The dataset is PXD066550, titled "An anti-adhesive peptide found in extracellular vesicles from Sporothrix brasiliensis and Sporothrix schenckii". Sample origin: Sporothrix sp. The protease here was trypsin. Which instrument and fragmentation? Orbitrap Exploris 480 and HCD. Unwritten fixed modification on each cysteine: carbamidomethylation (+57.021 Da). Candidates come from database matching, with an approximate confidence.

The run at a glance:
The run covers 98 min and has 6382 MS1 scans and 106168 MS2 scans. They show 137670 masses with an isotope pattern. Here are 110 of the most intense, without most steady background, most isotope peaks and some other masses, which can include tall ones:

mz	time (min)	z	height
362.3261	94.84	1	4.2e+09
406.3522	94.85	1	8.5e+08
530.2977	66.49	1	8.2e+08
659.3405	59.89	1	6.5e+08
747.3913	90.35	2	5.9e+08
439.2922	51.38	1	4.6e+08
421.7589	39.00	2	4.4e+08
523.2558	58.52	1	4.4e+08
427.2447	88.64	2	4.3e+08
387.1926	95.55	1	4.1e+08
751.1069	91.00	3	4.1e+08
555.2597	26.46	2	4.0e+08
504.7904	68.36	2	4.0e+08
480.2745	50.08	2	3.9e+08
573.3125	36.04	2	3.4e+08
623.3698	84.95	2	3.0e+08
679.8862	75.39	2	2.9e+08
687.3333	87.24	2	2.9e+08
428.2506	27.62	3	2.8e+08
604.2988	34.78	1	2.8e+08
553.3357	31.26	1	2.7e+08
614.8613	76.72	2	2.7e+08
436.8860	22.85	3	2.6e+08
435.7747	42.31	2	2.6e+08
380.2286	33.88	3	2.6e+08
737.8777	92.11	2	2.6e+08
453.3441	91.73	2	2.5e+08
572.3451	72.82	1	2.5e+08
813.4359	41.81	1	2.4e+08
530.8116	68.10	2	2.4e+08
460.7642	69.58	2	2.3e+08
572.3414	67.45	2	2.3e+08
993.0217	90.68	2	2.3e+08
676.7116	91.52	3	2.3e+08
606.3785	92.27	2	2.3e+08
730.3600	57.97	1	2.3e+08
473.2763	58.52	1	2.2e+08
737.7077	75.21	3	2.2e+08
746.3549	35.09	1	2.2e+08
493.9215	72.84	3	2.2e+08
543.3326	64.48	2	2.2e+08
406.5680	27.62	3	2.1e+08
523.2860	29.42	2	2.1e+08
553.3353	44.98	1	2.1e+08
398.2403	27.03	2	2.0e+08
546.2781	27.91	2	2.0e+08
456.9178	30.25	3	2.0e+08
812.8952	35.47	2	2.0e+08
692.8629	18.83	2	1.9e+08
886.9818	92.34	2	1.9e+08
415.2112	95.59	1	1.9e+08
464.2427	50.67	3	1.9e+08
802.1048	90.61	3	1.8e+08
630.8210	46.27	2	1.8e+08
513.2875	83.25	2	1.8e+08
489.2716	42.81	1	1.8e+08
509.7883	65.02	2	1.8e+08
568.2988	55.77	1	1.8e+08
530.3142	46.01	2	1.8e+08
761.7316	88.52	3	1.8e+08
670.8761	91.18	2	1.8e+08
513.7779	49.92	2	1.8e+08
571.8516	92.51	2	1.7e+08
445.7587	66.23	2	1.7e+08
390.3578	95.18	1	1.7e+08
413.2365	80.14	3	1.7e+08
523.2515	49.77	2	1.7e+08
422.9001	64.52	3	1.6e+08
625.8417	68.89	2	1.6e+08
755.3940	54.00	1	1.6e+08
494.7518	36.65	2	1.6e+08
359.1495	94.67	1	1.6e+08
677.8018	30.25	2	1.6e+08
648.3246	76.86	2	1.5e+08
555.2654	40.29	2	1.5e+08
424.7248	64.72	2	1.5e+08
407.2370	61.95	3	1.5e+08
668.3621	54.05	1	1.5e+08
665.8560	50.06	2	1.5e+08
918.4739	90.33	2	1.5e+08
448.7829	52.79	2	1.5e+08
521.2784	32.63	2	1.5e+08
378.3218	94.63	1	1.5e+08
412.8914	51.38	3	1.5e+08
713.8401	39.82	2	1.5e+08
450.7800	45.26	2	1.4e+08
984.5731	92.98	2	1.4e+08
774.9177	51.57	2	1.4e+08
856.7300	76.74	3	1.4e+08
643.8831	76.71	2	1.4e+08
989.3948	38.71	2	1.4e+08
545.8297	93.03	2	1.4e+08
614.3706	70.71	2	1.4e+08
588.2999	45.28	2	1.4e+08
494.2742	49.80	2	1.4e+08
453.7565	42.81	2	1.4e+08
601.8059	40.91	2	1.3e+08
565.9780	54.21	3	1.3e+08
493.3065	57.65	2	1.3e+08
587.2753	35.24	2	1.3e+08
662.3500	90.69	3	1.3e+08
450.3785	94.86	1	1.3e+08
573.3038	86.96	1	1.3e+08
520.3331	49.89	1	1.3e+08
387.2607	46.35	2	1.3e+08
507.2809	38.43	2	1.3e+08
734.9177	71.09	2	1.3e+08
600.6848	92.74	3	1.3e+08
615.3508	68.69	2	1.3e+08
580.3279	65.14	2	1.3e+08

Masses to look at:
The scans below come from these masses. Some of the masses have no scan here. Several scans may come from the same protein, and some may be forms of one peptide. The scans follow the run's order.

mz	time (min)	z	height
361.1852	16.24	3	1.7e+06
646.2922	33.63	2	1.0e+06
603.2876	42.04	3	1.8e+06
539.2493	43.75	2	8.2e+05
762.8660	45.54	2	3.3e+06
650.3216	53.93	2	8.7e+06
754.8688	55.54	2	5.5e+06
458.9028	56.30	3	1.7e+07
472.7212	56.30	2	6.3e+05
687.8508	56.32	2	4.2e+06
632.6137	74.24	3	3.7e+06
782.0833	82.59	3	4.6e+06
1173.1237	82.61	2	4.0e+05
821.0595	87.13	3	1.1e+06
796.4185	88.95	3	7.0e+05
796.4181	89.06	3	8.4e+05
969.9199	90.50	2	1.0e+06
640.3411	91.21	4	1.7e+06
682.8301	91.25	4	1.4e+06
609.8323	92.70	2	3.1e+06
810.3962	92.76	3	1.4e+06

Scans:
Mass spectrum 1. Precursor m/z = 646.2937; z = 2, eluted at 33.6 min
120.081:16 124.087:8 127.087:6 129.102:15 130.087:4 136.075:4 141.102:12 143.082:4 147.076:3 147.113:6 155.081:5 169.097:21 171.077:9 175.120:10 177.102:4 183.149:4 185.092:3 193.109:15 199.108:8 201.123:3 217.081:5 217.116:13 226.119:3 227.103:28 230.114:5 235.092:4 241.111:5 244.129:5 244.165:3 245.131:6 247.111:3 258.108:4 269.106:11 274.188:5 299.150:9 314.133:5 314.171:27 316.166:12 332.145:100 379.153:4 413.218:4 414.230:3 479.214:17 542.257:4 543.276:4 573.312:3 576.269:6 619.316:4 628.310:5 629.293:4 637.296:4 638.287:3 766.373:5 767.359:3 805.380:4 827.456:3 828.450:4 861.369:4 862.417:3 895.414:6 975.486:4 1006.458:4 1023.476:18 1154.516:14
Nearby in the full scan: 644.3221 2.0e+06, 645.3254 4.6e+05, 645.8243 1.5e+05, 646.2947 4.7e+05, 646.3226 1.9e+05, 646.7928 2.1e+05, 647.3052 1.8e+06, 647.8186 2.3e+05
Fragment annotation: y1 175.120, y2 274.188, y5 619.316, y6 766.373, y7 895.414, y8 1023.476, y9 1154.516, b2 269.106, y8-NH3 1006.458, b3-H2O 379.153, a2 241.111, precursor-H2O++ 637.296, imm(F) 120.081
Rank 1: HMQEFSEEVR
Match confidence: high
Could also be: n/a

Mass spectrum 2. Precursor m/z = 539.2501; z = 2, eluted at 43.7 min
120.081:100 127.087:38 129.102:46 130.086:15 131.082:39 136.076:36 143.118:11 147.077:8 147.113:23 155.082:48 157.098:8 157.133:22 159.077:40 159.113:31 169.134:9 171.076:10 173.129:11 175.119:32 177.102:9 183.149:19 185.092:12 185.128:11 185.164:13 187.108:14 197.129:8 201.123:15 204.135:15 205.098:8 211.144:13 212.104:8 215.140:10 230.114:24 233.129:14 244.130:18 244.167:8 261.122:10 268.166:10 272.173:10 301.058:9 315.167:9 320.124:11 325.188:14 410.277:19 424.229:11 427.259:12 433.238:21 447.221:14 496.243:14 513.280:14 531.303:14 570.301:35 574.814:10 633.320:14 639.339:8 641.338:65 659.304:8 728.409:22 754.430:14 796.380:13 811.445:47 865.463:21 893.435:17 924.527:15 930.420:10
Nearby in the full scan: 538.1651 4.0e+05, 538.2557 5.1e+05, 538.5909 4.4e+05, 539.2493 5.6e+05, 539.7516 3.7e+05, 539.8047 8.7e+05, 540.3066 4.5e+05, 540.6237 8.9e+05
Fragment annotation: y1 147.113, y2 204.135, y4 496.243, y5 659.304, y8 930.420, b2 205.098, b3 320.124, y1-H2O 129.102, y1-NH3 130.086, y2-NH3 187.108, y3-H2O 315.167, a2 177.102, imm(F) 120.081, imm(Y) 136.076
Rank 1: FGDVYYEGK
Match confidence: high
Could also be: n/a

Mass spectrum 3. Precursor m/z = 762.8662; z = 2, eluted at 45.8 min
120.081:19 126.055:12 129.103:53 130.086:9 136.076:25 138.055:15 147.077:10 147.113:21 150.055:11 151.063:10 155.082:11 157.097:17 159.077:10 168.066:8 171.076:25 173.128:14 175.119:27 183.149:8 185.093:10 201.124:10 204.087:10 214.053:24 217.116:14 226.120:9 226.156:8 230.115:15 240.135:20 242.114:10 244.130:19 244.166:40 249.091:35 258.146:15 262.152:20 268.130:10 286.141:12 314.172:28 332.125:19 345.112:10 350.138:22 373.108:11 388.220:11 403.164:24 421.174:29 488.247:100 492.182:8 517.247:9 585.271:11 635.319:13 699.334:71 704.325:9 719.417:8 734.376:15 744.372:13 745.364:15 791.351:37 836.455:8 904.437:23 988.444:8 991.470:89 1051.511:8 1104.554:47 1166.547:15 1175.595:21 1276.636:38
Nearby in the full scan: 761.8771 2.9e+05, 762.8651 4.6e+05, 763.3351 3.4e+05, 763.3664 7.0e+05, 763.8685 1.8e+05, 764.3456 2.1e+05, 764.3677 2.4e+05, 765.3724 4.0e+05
Fragment annotation: y1 175.119, y2 262.152, y4 488.247, y6 704.325, y7 791.351, y8 904.437, y9 991.470, y10 1104.554, y11 1175.595, y12 1276.636, b2 249.091, b3 350.138, b4 421.174, b7 734.376, b2-CH4SO 185.093, b3-CH4SO 286.141, b3-H2O 332.125, b4-H2O 403.164, internal-IS-CO 173.128, internal-IS 201.124
Rank 1: TM(ox)TAISLSTDPESR
Match confidence: high
Could also be: n/a

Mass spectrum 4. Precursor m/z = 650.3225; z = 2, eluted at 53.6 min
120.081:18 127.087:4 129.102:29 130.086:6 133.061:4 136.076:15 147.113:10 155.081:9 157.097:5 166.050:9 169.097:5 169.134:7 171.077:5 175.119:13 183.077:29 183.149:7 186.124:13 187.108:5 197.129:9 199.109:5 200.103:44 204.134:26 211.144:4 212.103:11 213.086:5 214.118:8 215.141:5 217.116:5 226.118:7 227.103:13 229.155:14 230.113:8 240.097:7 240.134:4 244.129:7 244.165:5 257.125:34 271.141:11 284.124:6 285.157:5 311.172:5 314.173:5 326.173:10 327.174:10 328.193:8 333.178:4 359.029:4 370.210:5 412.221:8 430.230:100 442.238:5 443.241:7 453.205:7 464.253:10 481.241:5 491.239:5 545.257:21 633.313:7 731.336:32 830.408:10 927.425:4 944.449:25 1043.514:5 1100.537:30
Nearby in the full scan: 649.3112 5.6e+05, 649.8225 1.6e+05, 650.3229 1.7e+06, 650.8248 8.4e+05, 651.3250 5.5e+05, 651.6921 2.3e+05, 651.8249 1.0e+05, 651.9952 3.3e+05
Fragment annotation: y1 147.113, y2 204.134, y3 333.178, y4 430.230, y5 545.257, y6 731.336, y7 830.408, y8 944.449, y9 1043.514, y10 1100.537, b2 200.103, b3 257.125, y1-H2O 129.102, y1-NH3 130.086, y2-H2O 186.124, y2-NH3 187.108, y4-H2O 412.221, y8-NH3 927.425, b2-NH3 183.077, b3-NH3 240.097, b5-NH3 453.205, internal-GV 157.097, internal-PE-CO 199.109, internal-DP 213.086, internal-VN 214.118, internal-PE 227.103, internal-GVN 271.141, internal-PEG 284.124, internal-QGV 285.157, internal-GVNV 370.210
Rank 1: AQGVNVWDPEGK
Match confidence: high
Could also be: n/a

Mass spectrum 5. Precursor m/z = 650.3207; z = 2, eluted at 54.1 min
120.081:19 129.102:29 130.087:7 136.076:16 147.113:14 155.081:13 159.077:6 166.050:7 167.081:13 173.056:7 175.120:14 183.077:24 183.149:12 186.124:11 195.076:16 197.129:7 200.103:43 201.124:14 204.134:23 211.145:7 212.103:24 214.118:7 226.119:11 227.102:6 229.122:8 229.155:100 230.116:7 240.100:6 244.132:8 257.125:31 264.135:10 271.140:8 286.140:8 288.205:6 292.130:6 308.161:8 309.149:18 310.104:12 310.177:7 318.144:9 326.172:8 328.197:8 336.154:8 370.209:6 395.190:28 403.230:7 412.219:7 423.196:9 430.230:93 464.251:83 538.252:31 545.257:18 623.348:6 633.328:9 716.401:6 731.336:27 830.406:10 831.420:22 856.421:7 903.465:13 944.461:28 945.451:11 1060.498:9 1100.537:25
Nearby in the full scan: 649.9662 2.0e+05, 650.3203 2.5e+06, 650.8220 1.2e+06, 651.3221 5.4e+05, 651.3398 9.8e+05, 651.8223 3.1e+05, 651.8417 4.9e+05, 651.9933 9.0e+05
The same precursor as scan 4. Recurring here: scan 4's b3, y1, y2, y4, y5, y6, y7 and y10.
Fragment annotation: y1 147.113, y2 204.134, y4 430.230, y5 545.257, y6 731.336, y7 830.406, y10 1100.537, b2 200.103, b3 257.125, y1-H2O 129.102, y1-NH3 130.087, y2-H2O 186.124, y4-H2O 412.219, b2-NH3 183.077, b3-NH3 240.100, internal-GVN 271.140, internal-GVNV 370.209
Rank 1: AQGVNVWDPEGK
Match confidence: high
Could also be: n/a

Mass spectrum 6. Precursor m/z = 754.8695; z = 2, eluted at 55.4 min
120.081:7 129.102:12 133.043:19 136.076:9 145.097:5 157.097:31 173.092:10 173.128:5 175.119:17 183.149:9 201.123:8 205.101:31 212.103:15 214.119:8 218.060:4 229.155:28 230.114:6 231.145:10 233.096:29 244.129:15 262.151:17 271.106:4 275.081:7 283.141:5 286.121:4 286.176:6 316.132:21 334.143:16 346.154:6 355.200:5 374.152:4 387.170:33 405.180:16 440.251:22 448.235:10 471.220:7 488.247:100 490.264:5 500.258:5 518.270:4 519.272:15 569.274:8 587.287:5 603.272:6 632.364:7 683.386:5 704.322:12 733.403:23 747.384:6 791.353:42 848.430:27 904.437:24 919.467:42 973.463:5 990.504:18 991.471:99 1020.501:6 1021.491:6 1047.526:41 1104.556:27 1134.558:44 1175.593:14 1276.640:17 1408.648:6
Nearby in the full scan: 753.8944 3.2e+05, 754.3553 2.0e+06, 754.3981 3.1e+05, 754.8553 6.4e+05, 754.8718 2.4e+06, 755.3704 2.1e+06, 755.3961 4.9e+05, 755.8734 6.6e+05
Against scan 3, the neutral mass is about 15.99 Da lighter. The peaks in common include scan 3's y4, y6, y7, y8, y9, y10, y11 and y12. Shifted by that mass: that scan's b2 to 233.096, b3 to 334.143, b4 to 405.180.
Fragment annotation: y1 175.119, y2 262.151, y4 488.247, y5 603.272, y6 704.322, y7 791.353, y8 904.437, y9 991.471, y10 1104.556, y11 1175.593, y12 1276.640, b2 233.096, b3 334.143, b4 405.180, b5 518.270, b10 1021.491, y4-NH3 471.220, y9-H2O 973.463, b3-H2O 316.132, b4-H2O 387.170, b5-H2O 500.258, b6-H2O 587.287, a2 205.101, internal-TA-CO 145.097, internal-TA 173.092, internal-IS-CO 173.128, internal-IS 201.123, internal-TAI 286.176
Rank 1: TMTAISLSTDPESR
Match confidence: high
Could also be: n/a

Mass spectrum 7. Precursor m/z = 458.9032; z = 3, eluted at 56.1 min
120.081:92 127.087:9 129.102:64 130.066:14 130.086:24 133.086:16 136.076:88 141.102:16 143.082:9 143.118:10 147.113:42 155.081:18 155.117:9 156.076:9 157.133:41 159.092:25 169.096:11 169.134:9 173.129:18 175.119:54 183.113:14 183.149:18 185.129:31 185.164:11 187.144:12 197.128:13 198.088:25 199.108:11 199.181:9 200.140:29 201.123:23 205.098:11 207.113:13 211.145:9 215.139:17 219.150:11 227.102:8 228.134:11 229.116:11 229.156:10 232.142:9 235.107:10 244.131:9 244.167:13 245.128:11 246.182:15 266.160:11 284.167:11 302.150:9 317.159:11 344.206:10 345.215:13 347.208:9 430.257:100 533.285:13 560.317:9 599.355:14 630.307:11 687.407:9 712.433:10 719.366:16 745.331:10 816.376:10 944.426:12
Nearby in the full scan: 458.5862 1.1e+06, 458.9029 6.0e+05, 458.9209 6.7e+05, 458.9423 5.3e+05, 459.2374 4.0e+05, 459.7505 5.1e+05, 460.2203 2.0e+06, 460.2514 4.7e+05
Fragment annotation: y1 175.119, y2 232.142, y5 630.307, y6 745.331, y7 816.376, y9 944.426, b2 185.129, a2 157.133, imm(F) 120.081
Rank 1: ALVFGAADNFHGR
Match confidence: high
Could also be: n/a

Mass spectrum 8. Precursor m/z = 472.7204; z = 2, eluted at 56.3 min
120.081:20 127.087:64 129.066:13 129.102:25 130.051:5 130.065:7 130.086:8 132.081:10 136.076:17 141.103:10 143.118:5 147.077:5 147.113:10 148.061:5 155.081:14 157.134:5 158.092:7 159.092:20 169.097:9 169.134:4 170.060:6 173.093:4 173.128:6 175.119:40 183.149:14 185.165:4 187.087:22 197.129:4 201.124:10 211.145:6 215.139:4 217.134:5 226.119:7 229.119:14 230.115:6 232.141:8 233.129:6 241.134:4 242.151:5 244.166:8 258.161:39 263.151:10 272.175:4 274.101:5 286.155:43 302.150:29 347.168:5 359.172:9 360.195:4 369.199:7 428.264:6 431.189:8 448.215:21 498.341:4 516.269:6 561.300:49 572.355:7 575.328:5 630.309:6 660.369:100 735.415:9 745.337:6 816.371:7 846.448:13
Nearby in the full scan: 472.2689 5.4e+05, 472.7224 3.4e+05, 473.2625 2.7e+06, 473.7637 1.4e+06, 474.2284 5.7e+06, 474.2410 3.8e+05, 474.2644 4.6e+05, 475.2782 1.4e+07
Relative to scan 7, this peptide measures about 430.26 Da lighter. The two peak together, so the shorter may have broken off the longer in the ion source. The peaks in common include scan 7's y1, y2, y5, y6 and y7.
Fragment annotation: y1 175.119, y2 232.141, y3 369.199, y4 516.269, y5 630.309, y6 745.337, y7 816.371, b2 129.066, y1-NH3 158.092, imm(F) 120.081
Rank 1: GAADNFHGR
Match confidence: fairly high
Could also be: n/a

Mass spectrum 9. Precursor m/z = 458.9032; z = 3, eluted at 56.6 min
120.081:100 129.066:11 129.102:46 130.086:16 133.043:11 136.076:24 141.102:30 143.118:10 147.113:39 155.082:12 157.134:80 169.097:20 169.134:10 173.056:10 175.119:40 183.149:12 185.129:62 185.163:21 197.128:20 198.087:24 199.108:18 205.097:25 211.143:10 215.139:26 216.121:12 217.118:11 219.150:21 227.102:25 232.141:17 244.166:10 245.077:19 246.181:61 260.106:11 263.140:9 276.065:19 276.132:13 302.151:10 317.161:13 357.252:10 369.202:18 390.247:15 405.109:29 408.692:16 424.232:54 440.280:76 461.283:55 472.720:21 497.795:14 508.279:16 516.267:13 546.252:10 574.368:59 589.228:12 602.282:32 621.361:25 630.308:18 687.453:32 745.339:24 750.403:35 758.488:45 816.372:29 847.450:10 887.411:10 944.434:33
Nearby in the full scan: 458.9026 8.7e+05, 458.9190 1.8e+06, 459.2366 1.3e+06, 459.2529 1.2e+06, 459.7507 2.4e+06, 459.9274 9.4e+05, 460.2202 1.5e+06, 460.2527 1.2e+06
The same precursor as scan 7. The peaks in common include scan 7's b2, y1, y2, y5, y6, y7 and y9.
Fragment annotation: y1 175.119, y2 232.141, y3 369.202, y4 516.267, y5 630.308, y6 745.339, y7 816.372, y7++ 408.692, y8 887.411, y9 944.434, y9++ 472.720, y10++ 546.252, b2 185.129, a2 157.134, internal-FGA 276.132, imm(F) 120.081
Rank 1: ALVFGAADNFHGR
Match confidence: high
Could also be: n/a

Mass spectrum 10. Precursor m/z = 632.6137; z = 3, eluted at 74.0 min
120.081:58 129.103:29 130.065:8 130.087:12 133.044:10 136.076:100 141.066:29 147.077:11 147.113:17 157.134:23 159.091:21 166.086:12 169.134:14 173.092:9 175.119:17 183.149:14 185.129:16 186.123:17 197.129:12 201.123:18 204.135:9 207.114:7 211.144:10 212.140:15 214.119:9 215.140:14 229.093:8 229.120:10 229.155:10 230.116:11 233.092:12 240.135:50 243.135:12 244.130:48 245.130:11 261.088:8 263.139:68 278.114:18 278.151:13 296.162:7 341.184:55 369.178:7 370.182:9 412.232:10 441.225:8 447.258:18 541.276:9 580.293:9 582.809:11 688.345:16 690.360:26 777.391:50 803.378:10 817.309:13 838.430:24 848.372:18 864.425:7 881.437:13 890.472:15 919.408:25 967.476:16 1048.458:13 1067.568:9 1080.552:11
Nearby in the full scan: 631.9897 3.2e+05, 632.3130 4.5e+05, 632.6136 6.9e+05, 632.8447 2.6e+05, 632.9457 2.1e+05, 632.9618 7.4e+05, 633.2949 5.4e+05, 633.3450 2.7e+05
Fragment annotation: y1 147.113, y2 204.135, y4 412.232, y5 541.276, y6 688.345, y8 919.408, b2 278.114, b7 848.372, b9 1048.458, y1-H2O 129.103, y1-NH3 130.087, y2-H2O 186.123, b2-NH3 261.088, imm(F) 120.081, imm(C(cam)) 133.044, imm(Y) 136.076
Rank 1: YNNVEDLEACFEAHGK
Match confidence: high
Could also be: n/a

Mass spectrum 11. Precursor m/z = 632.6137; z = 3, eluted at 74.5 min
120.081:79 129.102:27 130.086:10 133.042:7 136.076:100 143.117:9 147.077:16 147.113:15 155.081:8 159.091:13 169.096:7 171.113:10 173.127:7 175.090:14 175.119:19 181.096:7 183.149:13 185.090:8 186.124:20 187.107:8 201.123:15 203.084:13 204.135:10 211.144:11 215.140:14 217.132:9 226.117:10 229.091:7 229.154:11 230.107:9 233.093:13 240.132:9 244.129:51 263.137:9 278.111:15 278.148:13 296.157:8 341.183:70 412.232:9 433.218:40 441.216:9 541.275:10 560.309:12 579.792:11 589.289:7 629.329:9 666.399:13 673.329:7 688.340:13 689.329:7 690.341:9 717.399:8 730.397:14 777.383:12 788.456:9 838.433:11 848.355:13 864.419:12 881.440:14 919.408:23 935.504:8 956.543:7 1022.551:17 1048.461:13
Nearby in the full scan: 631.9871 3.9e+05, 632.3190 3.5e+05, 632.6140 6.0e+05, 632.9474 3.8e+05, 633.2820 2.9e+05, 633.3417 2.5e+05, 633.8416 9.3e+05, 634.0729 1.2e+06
The same precursor as scan 10. Shared peaks include that scan's b2, b9, y1, y2, y4, y5, y6 and y8.
Fragment annotation: y1 147.113, y2 204.135, y4 412.232, y5 541.275, y6 688.340, y8 919.408, b2 278.111, b9 1048.461, y1-H2O 129.102, y1-NH3 130.086, y2-H2O 186.124, y2-NH3 187.107, imm(F) 120.081, imm(C(cam)) 133.042, imm(Y) 136.076
Rank 1: YNNVEDLEACFEAHGK
Match confidence: high
Could also be: n/a

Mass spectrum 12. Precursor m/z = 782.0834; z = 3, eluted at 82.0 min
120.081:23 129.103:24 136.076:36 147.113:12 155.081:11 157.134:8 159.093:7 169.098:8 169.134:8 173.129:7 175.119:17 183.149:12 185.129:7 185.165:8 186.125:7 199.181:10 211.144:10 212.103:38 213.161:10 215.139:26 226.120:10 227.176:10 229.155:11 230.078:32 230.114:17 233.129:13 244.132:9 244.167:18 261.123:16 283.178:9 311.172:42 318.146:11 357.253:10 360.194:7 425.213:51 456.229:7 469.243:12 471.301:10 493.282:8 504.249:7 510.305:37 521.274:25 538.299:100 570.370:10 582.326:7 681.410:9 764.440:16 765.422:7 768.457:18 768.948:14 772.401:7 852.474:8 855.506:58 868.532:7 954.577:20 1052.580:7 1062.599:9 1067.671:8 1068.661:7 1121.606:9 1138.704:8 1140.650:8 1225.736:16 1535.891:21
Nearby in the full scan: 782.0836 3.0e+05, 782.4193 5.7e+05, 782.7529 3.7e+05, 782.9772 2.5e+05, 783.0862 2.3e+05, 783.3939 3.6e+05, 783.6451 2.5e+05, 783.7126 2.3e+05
Fragment annotation: y1 175.119, y5 570.370, y8 855.506, y9 954.577, y10 1067.671, y11 1138.704, y12 1225.736, y15 1535.891, y15++ 768.457, b2 230.078, internal-GKP 283.178, internal-VPN 311.172, internal-YGP 318.146, internal-PYV 360.194, internal-PNVSA 469.243, internal-PNVSAI 582.326, imm(Y) 136.076
Rank 1: DNYGPYVPNVSAIVPSTGKPIR
Match confidence: fairly high
Could also be: n/a

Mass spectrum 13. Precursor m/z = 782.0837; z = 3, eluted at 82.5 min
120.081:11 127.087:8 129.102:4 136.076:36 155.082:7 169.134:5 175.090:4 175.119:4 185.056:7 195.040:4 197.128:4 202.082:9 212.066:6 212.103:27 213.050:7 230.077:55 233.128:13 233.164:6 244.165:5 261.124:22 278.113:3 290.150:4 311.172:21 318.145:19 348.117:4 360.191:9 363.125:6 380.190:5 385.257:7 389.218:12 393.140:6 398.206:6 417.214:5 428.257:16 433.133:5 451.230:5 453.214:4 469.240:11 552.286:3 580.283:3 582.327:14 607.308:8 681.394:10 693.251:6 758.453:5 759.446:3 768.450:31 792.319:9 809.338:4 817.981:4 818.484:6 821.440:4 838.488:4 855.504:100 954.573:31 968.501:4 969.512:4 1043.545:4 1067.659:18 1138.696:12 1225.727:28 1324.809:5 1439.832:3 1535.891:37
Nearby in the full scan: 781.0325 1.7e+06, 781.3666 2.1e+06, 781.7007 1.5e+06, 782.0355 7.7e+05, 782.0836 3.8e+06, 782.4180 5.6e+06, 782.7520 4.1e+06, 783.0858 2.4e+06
The same precursor as scan 12. The peaks in common include scan 12's y1, y8, y9, y10, y11, y12, y15 and y15++.
Fragment annotation: y1 175.119, y3 385.257, y7 758.453, y8 855.504, y8++ 428.257, y9 954.573, y10 1067.659, y11 1138.696, y12 1225.727, y15 1535.891, y15++ 768.450, y16++ 817.981, b2 230.077, b3 393.140, y15-H2O++ 759.446, b2-H2O 212.066, b2-NH3 213.050, b4-NH3 433.133, b6-NH3 693.251, b7-NH3 792.319, a2 202.082, internal-GP-CO 127.087, internal-GP 155.082, internal-VP-CO 169.134, internal-VP 197.128, internal-PN 212.103, internal-PY-CO 233.128, internal-PY 261.124, internal-NY 278.113, internal-VPN 311.172, internal-YGP 318.145, internal-PYV 360.191, internal-PNVS 398.206, internal-GPYV 417.214, internal-PNVSA 469.240, internal-PNVSAI 582.327, imm(Y) 136.076, y16++ isotope 818.484
Rank 1: DNYGPYVPNVSAIVPSTGKPIR
Match confidence: high
Could also be: n/a

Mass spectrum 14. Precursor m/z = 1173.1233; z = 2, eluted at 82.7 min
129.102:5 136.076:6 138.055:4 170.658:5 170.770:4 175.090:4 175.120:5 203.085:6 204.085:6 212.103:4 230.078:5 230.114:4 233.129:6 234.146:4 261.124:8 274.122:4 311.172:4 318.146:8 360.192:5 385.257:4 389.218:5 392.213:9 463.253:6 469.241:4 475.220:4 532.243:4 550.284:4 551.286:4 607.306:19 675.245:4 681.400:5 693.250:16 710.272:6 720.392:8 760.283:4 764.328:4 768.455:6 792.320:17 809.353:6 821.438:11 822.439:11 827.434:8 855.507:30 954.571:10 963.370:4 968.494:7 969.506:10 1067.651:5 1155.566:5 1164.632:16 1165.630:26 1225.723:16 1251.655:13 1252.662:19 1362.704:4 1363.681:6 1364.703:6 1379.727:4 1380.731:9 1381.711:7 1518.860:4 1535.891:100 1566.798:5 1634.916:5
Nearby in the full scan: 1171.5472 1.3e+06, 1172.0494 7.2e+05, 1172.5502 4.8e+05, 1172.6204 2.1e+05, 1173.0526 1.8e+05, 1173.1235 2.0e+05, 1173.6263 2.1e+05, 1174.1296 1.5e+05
Fragment annotation: y1 175.120, y3 385.257, y8 855.507, y9 954.571, y10 1067.651, y12 1225.723, y15 1535.891, y15++ 768.455, b2 230.078, b6 710.272, b7 809.353, y15-NH3 1518.860, b6-NH3 693.250, b7-NH3 792.320, internal-PN 212.103, internal-PY-CO 233.129, internal-PY 261.124, internal-VPN 311.172, internal-YGP 318.146, internal-PYV 360.192, internal-PNVSA 469.241, imm(Y) 136.076
Rank 1: DNYGPYVPNVSAIVPSTGKPIR as its M+1 isotope
Match confidence: fairly high
Could also be: n/a

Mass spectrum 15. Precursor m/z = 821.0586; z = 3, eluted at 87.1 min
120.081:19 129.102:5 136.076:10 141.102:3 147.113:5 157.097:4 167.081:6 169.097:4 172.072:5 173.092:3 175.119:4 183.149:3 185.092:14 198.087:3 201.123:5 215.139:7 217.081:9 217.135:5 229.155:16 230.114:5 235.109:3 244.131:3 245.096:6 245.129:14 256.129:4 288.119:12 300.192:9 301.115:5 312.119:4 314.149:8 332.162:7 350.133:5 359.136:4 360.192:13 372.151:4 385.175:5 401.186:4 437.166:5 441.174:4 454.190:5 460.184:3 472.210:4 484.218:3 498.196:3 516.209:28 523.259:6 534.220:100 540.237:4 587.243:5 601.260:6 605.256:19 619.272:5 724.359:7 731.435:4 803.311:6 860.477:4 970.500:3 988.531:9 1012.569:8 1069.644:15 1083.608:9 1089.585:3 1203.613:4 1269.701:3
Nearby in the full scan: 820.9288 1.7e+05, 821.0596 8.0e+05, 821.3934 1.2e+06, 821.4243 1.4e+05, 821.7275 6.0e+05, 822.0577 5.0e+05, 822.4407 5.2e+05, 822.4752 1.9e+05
Fragment annotation: y1 147.113, y7 731.435, y8 860.477, y10 988.531, y11 1089.585, y12 1203.613, y14++ 724.359, b2 173.092, b5 540.237, y1-H2O 129.102, imm(F) 120.081, imm(Y) 136.076
Rank 1: ATFGYDM(ox)VLPM(ox)NTGAEAVETAIK
Match confidence: fairly high
Could also be: n/a

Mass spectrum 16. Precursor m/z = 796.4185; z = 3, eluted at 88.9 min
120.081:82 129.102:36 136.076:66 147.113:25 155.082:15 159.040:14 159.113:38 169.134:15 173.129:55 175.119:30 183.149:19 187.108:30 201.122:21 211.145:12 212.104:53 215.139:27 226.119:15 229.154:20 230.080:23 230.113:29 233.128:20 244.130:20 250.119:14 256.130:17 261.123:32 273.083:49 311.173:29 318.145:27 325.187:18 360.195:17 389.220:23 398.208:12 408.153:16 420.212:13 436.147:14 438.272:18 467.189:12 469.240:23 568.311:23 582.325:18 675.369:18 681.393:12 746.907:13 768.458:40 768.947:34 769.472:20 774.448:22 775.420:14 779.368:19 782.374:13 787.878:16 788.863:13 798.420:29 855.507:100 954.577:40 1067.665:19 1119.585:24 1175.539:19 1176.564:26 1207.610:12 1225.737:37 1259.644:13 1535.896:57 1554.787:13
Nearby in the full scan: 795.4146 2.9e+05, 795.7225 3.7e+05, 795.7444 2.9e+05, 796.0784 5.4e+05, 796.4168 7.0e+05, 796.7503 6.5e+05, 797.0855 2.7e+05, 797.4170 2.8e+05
Fragment annotation: y1 175.119, y8 855.507, y9 954.577, y10 1067.665, y12 1225.737, y15 1535.896, y15++ 768.458, b1 159.040, b2 273.083, b3 436.147, a3 408.153, internal-VPN 311.173, internal-YGP 318.145, internal-PYV 360.195, internal-PNVSA 469.240, internal-PSTGKP 568.311, internal-PNVSAI 582.325, imm(Y) 136.076
Rank 1: (carb)-DNYGPYVPNVSAIVPSTGKPIR
Match confidence: very low
Could also be: n/a

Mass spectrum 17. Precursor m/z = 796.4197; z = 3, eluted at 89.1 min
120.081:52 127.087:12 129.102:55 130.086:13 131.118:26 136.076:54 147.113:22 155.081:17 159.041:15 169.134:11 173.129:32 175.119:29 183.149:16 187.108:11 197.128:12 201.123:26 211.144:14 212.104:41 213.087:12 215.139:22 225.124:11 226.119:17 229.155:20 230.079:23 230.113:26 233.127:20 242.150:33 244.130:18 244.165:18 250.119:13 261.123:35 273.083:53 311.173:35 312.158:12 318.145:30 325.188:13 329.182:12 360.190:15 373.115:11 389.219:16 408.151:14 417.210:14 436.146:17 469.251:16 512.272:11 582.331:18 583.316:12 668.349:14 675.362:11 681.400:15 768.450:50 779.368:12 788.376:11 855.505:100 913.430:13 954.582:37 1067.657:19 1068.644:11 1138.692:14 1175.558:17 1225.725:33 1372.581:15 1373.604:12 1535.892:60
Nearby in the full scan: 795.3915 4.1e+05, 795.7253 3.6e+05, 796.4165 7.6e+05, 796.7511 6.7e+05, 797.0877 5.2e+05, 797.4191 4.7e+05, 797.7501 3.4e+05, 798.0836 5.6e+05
Fragment annotation: y1 175.119, y8 855.505, y9 954.582, y10 1067.657, y11 1138.692, y12 1225.725, y15 1535.892, y15++ 768.450, b1 159.041, b2 273.083, b3 436.146, a3 408.151, internal-VPN 311.173, internal-YGP 318.145, internal-PYV 360.190, internal-GPYV 417.210, imm(Y) 136.076
Rank 1: (carb)-DNYGPYVPNVSAIVPSTGKPIR
Match confidence: low
Could also be: n/a

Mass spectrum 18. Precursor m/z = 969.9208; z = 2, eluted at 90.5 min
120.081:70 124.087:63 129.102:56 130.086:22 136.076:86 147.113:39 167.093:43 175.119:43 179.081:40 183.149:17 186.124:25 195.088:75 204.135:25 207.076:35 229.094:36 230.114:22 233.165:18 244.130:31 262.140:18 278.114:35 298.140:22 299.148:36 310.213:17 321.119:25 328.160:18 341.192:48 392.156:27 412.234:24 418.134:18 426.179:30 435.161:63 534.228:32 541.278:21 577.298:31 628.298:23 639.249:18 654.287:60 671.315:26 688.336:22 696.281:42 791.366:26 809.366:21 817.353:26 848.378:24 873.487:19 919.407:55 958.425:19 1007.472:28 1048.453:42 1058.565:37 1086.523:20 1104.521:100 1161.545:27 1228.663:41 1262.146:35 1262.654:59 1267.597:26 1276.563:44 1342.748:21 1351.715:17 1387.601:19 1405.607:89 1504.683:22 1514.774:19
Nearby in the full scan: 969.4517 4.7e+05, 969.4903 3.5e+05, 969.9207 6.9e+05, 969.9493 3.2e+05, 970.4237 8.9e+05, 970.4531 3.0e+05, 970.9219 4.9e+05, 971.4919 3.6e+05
Relative to scan 10, the neutral mass is about 43.01 Da heavier. Shared peaks include scan 10's y1, y2, y4, y5, y6 and y8. Shifted by that mass: that scan's b2 to 321.119.
Fragment annotation: y1 147.113, y2 204.135, y3 341.192, y4 412.234, y5 541.278, y6 688.336, y7 848.378, y8 919.407, y9 1048.453, y10 1161.545, y11 1276.563, y12 1405.607, y13 1504.683, b1 207.076, b2 321.119, b3 435.161, b4 534.228, y1-H2O 129.102, y1-NH3 130.086, y2-H2O 186.124, y6-NH3 671.315, y12-H2O 1387.601, b3-NH3 418.134, a1 179.081, internal-HG-CO 167.093, internal-HG 195.088, internal-NN 229.094, internal-NNV 328.160, imm(F) 120.081, imm(Y) 136.076
Rank 1: (carb)-YNNVEDLEACFEAHGK
Match confidence: fairly high
Could also be: n/a

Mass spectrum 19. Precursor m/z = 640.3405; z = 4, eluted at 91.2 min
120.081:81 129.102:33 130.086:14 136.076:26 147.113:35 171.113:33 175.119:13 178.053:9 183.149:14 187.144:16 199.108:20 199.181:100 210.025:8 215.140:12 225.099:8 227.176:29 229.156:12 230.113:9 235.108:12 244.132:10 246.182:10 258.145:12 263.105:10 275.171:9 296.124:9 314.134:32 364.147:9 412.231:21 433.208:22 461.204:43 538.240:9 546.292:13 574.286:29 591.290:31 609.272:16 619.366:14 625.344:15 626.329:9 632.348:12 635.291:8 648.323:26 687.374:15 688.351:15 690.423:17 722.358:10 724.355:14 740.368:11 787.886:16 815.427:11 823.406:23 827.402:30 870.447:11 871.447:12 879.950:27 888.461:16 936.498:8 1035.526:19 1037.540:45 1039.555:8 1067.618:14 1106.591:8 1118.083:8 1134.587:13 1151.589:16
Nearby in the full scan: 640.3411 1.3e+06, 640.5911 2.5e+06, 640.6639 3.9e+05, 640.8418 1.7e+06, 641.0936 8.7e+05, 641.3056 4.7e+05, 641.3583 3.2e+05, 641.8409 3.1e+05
Fragment annotation: y1 147.113, y2 275.171, y3 412.231, y5 625.344, y6 740.368, y7 827.402, y9 1037.540, y10 1151.589, y12++ 688.351, y14++ 787.886, y15++ 823.406, y16++ 879.950, y17++ 936.498, b2 227.176, b6 687.374, y1-H2O 129.102, y1-NH3 130.086, y2-NH3 258.145, y6-H2O 722.358, y16-NH3++ 871.447, a2 199.181, internal-PT-CO 171.113, internal-PT 199.108, internal-SH 225.099, internal-DF-CO 235.108, internal-DF 263.105, internal-PTD-H2O 296.124, internal-PTD 314.134, internal-PTDF 461.204, internal-PTDFI 574.286, imm(F) 120.081
Rank 1: LIPTDFILAAQSHNPLSDNVHQK
Match confidence: high
Could also be: n/a

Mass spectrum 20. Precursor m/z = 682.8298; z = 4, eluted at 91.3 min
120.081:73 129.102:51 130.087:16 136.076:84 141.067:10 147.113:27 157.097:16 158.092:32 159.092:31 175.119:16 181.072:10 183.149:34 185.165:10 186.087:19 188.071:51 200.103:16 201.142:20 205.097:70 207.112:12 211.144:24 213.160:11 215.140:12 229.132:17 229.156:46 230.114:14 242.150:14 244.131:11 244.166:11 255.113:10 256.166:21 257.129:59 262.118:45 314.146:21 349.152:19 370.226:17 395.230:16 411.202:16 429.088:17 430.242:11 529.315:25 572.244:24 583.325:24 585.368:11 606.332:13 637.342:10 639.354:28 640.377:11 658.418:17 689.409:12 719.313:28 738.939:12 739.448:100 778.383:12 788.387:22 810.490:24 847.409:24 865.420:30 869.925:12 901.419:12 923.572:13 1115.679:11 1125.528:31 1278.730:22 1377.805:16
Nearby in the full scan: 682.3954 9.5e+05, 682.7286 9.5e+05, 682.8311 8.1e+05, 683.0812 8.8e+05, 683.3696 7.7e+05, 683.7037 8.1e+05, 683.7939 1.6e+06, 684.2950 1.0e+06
Fragment annotation: y1 147.113, y5 585.368, y14++ 788.387, y15++ 869.925, b1 181.072, b4 572.244, b5 719.313, y1-H2O 129.102, y1-NH3 130.087, y2-NH3 229.156, y7-NH3 865.420, b7-H2O 901.419, imm(F) 120.081, imm(Y) 136.076
Rank 1: (carb)-HYLDFLSAYSAVNQGHCHPELVK
Match confidence: low
Could also be: n/a

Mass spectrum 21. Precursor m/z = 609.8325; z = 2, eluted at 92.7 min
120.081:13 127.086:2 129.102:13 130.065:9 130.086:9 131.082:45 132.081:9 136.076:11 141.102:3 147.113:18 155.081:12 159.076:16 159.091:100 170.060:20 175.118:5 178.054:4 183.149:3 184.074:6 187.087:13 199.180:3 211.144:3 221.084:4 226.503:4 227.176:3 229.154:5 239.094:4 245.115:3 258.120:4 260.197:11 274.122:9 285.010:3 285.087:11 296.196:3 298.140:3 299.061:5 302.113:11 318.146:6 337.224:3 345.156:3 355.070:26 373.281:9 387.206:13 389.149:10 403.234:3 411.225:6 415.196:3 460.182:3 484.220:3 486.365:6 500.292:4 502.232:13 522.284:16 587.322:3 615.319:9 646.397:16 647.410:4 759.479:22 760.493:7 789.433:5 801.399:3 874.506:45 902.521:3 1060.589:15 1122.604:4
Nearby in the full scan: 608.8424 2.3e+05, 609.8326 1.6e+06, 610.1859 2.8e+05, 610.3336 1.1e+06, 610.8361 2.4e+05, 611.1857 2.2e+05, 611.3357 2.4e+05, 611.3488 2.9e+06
Fragment annotation: y1 147.113, y2 260.197, y3 373.281, y4 486.365, y5 646.397, y6 759.479, y7 874.506, y8 1060.589, b2 159.076, b3 345.156, b4 460.182, y1-H2O 129.102, y1-NH3 130.086, y8-NH3++ 522.284, a2 131.082, internal-LL-CO 199.180, internal-LL 227.176, internal-LC 274.122, internal-WD 302.113, internal-LCL 387.206, internal-DLC 389.149, internal-WDL 415.196, internal-LCLL 500.292, internal-DLCL 502.232, imm(W) 159.091
Rank 1: SAWDLCLLLK
Match confidence: high
Could also be: n/a

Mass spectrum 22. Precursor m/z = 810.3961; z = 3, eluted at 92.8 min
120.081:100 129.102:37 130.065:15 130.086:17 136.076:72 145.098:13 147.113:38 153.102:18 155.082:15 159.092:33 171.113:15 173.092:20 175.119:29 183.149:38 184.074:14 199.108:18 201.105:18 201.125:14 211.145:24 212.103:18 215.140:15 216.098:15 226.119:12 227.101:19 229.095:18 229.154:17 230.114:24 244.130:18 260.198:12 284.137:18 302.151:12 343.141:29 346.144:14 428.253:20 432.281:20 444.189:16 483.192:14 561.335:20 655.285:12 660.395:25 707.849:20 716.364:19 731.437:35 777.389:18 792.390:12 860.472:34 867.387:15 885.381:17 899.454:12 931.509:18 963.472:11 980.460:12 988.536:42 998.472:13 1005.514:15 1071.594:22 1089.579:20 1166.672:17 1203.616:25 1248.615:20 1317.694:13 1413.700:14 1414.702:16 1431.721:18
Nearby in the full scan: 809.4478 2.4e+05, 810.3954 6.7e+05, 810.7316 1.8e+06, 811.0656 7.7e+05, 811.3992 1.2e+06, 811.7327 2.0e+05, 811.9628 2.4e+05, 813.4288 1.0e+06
Compared with scan 15, the neutral mass is about 31.99 Da lighter. Recurring here: scan 15's b2, y1, y7, y8, y10, y11 and y12.
Fragment annotation: y1 147.113, y2 260.198, y4 432.281, y5 561.335, y6 660.395, y7 731.437, y8 860.472, y9 931.509, y10 988.536, y11 1089.579, y12 1203.616, y14 1431.721, y14++ 716.364, b2 173.092, b6 655.285, b8 885.381, b9 998.472, y1-H2O 129.102, y1-NH3 130.086, y14-H2O 1413.700, y14-NH3 1414.702, y14-NH3++ 707.849, b2-H2O 155.082, b3-H2O 302.151, b8-H2O 867.387, b9-H2O 980.460, a2 145.098, internal-AV 171.113, internal-LP-CO 183.149, internal-LP 211.145, internal-TGA-H2O 212.103, internal-NT 216.098, internal-TGA 230.114, internal-DMV 346.144, internal-FGYD 483.192, imm(F) 120.081, imm(Y) 136.076
Rank 1: ATFGYDMVLPMNTGAEAVETAIK
Match confidence: high
Could also be: n/a

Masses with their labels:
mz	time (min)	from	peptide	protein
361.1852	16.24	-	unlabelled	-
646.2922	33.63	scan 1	HMQEFSEEVR	PGI1
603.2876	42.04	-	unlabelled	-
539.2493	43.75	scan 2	FGDVYYEGK	PSP proline-rich domain-containing protein (A0ABP0DGW3)
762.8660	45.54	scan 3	TM(ox)TAISLSTDPESR	CAR2
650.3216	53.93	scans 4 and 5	AQGVNVWDPEGK	CAR2
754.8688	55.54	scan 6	TMTAISLSTDPESR	CAR2
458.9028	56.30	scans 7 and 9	ALVFGAADNFHGR	CAR2
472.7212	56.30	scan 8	GAADNFHGR	CAR2
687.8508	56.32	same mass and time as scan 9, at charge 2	ALVFGAADNFHGR	CAR2
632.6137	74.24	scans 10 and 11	YNNVEDLEACFEAHGK	CAR2
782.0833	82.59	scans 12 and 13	DNYGPYVPNVSAIVPSTGKPIR	a variant or close relative of CAR2
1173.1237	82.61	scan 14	DNYGPYVPNVSAIVPSTGKPIR as its M+1 isotope	a variant or close relative of CAR2
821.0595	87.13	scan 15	ATFGYDM(ox)VLPM(ox)NTGAEAVETAIK	a variant or close relative of CAR2
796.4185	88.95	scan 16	(carb)-DNYGPYVPNVSAIVPSTGKPIR (only a guess)	a variant or close relative of CAR2, if the peptide is right
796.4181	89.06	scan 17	(carb)-DNYGPYVPNVSAIVPSTGKPIR (only a guess)	a variant or close relative of CAR2, if the peptide is right
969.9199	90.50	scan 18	(carb)-YNNVEDLEACFEAHGK	CAR2
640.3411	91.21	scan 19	LIPTDFILAAQSHNPLSDNVHQK	PGI1
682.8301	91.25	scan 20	(carb)-HYLDFLSAYSAVNQGHCHPELVK (only a guess)	CAR2, if the peptide is right
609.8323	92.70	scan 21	SAWDLCLLLK	CAR2
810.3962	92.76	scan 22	ATFGYDMVLPMNTGAEAVETAIK	a variant or close relative of CAR2

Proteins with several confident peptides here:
- Scans 1 and 19: 2 peptides of Glucose-6-phosphate isomerase (PGI1, A0ABP0C318, Sporothrix eucalyptigena). These scans cover residues 142-151 and 415-437 of its 563 residues.
- Scans 3, 4, 5, 6, 7, 8, 9, 10, 11, 12, 13, 14, 15, 18, 21 and 22: 8 peptides of Ornithine aminotransferase (CAR2, A0ABP0BY58, Sporothrix eucalyptigena) or of its close relatives. Scans 16, 17 and 20 may belong here too.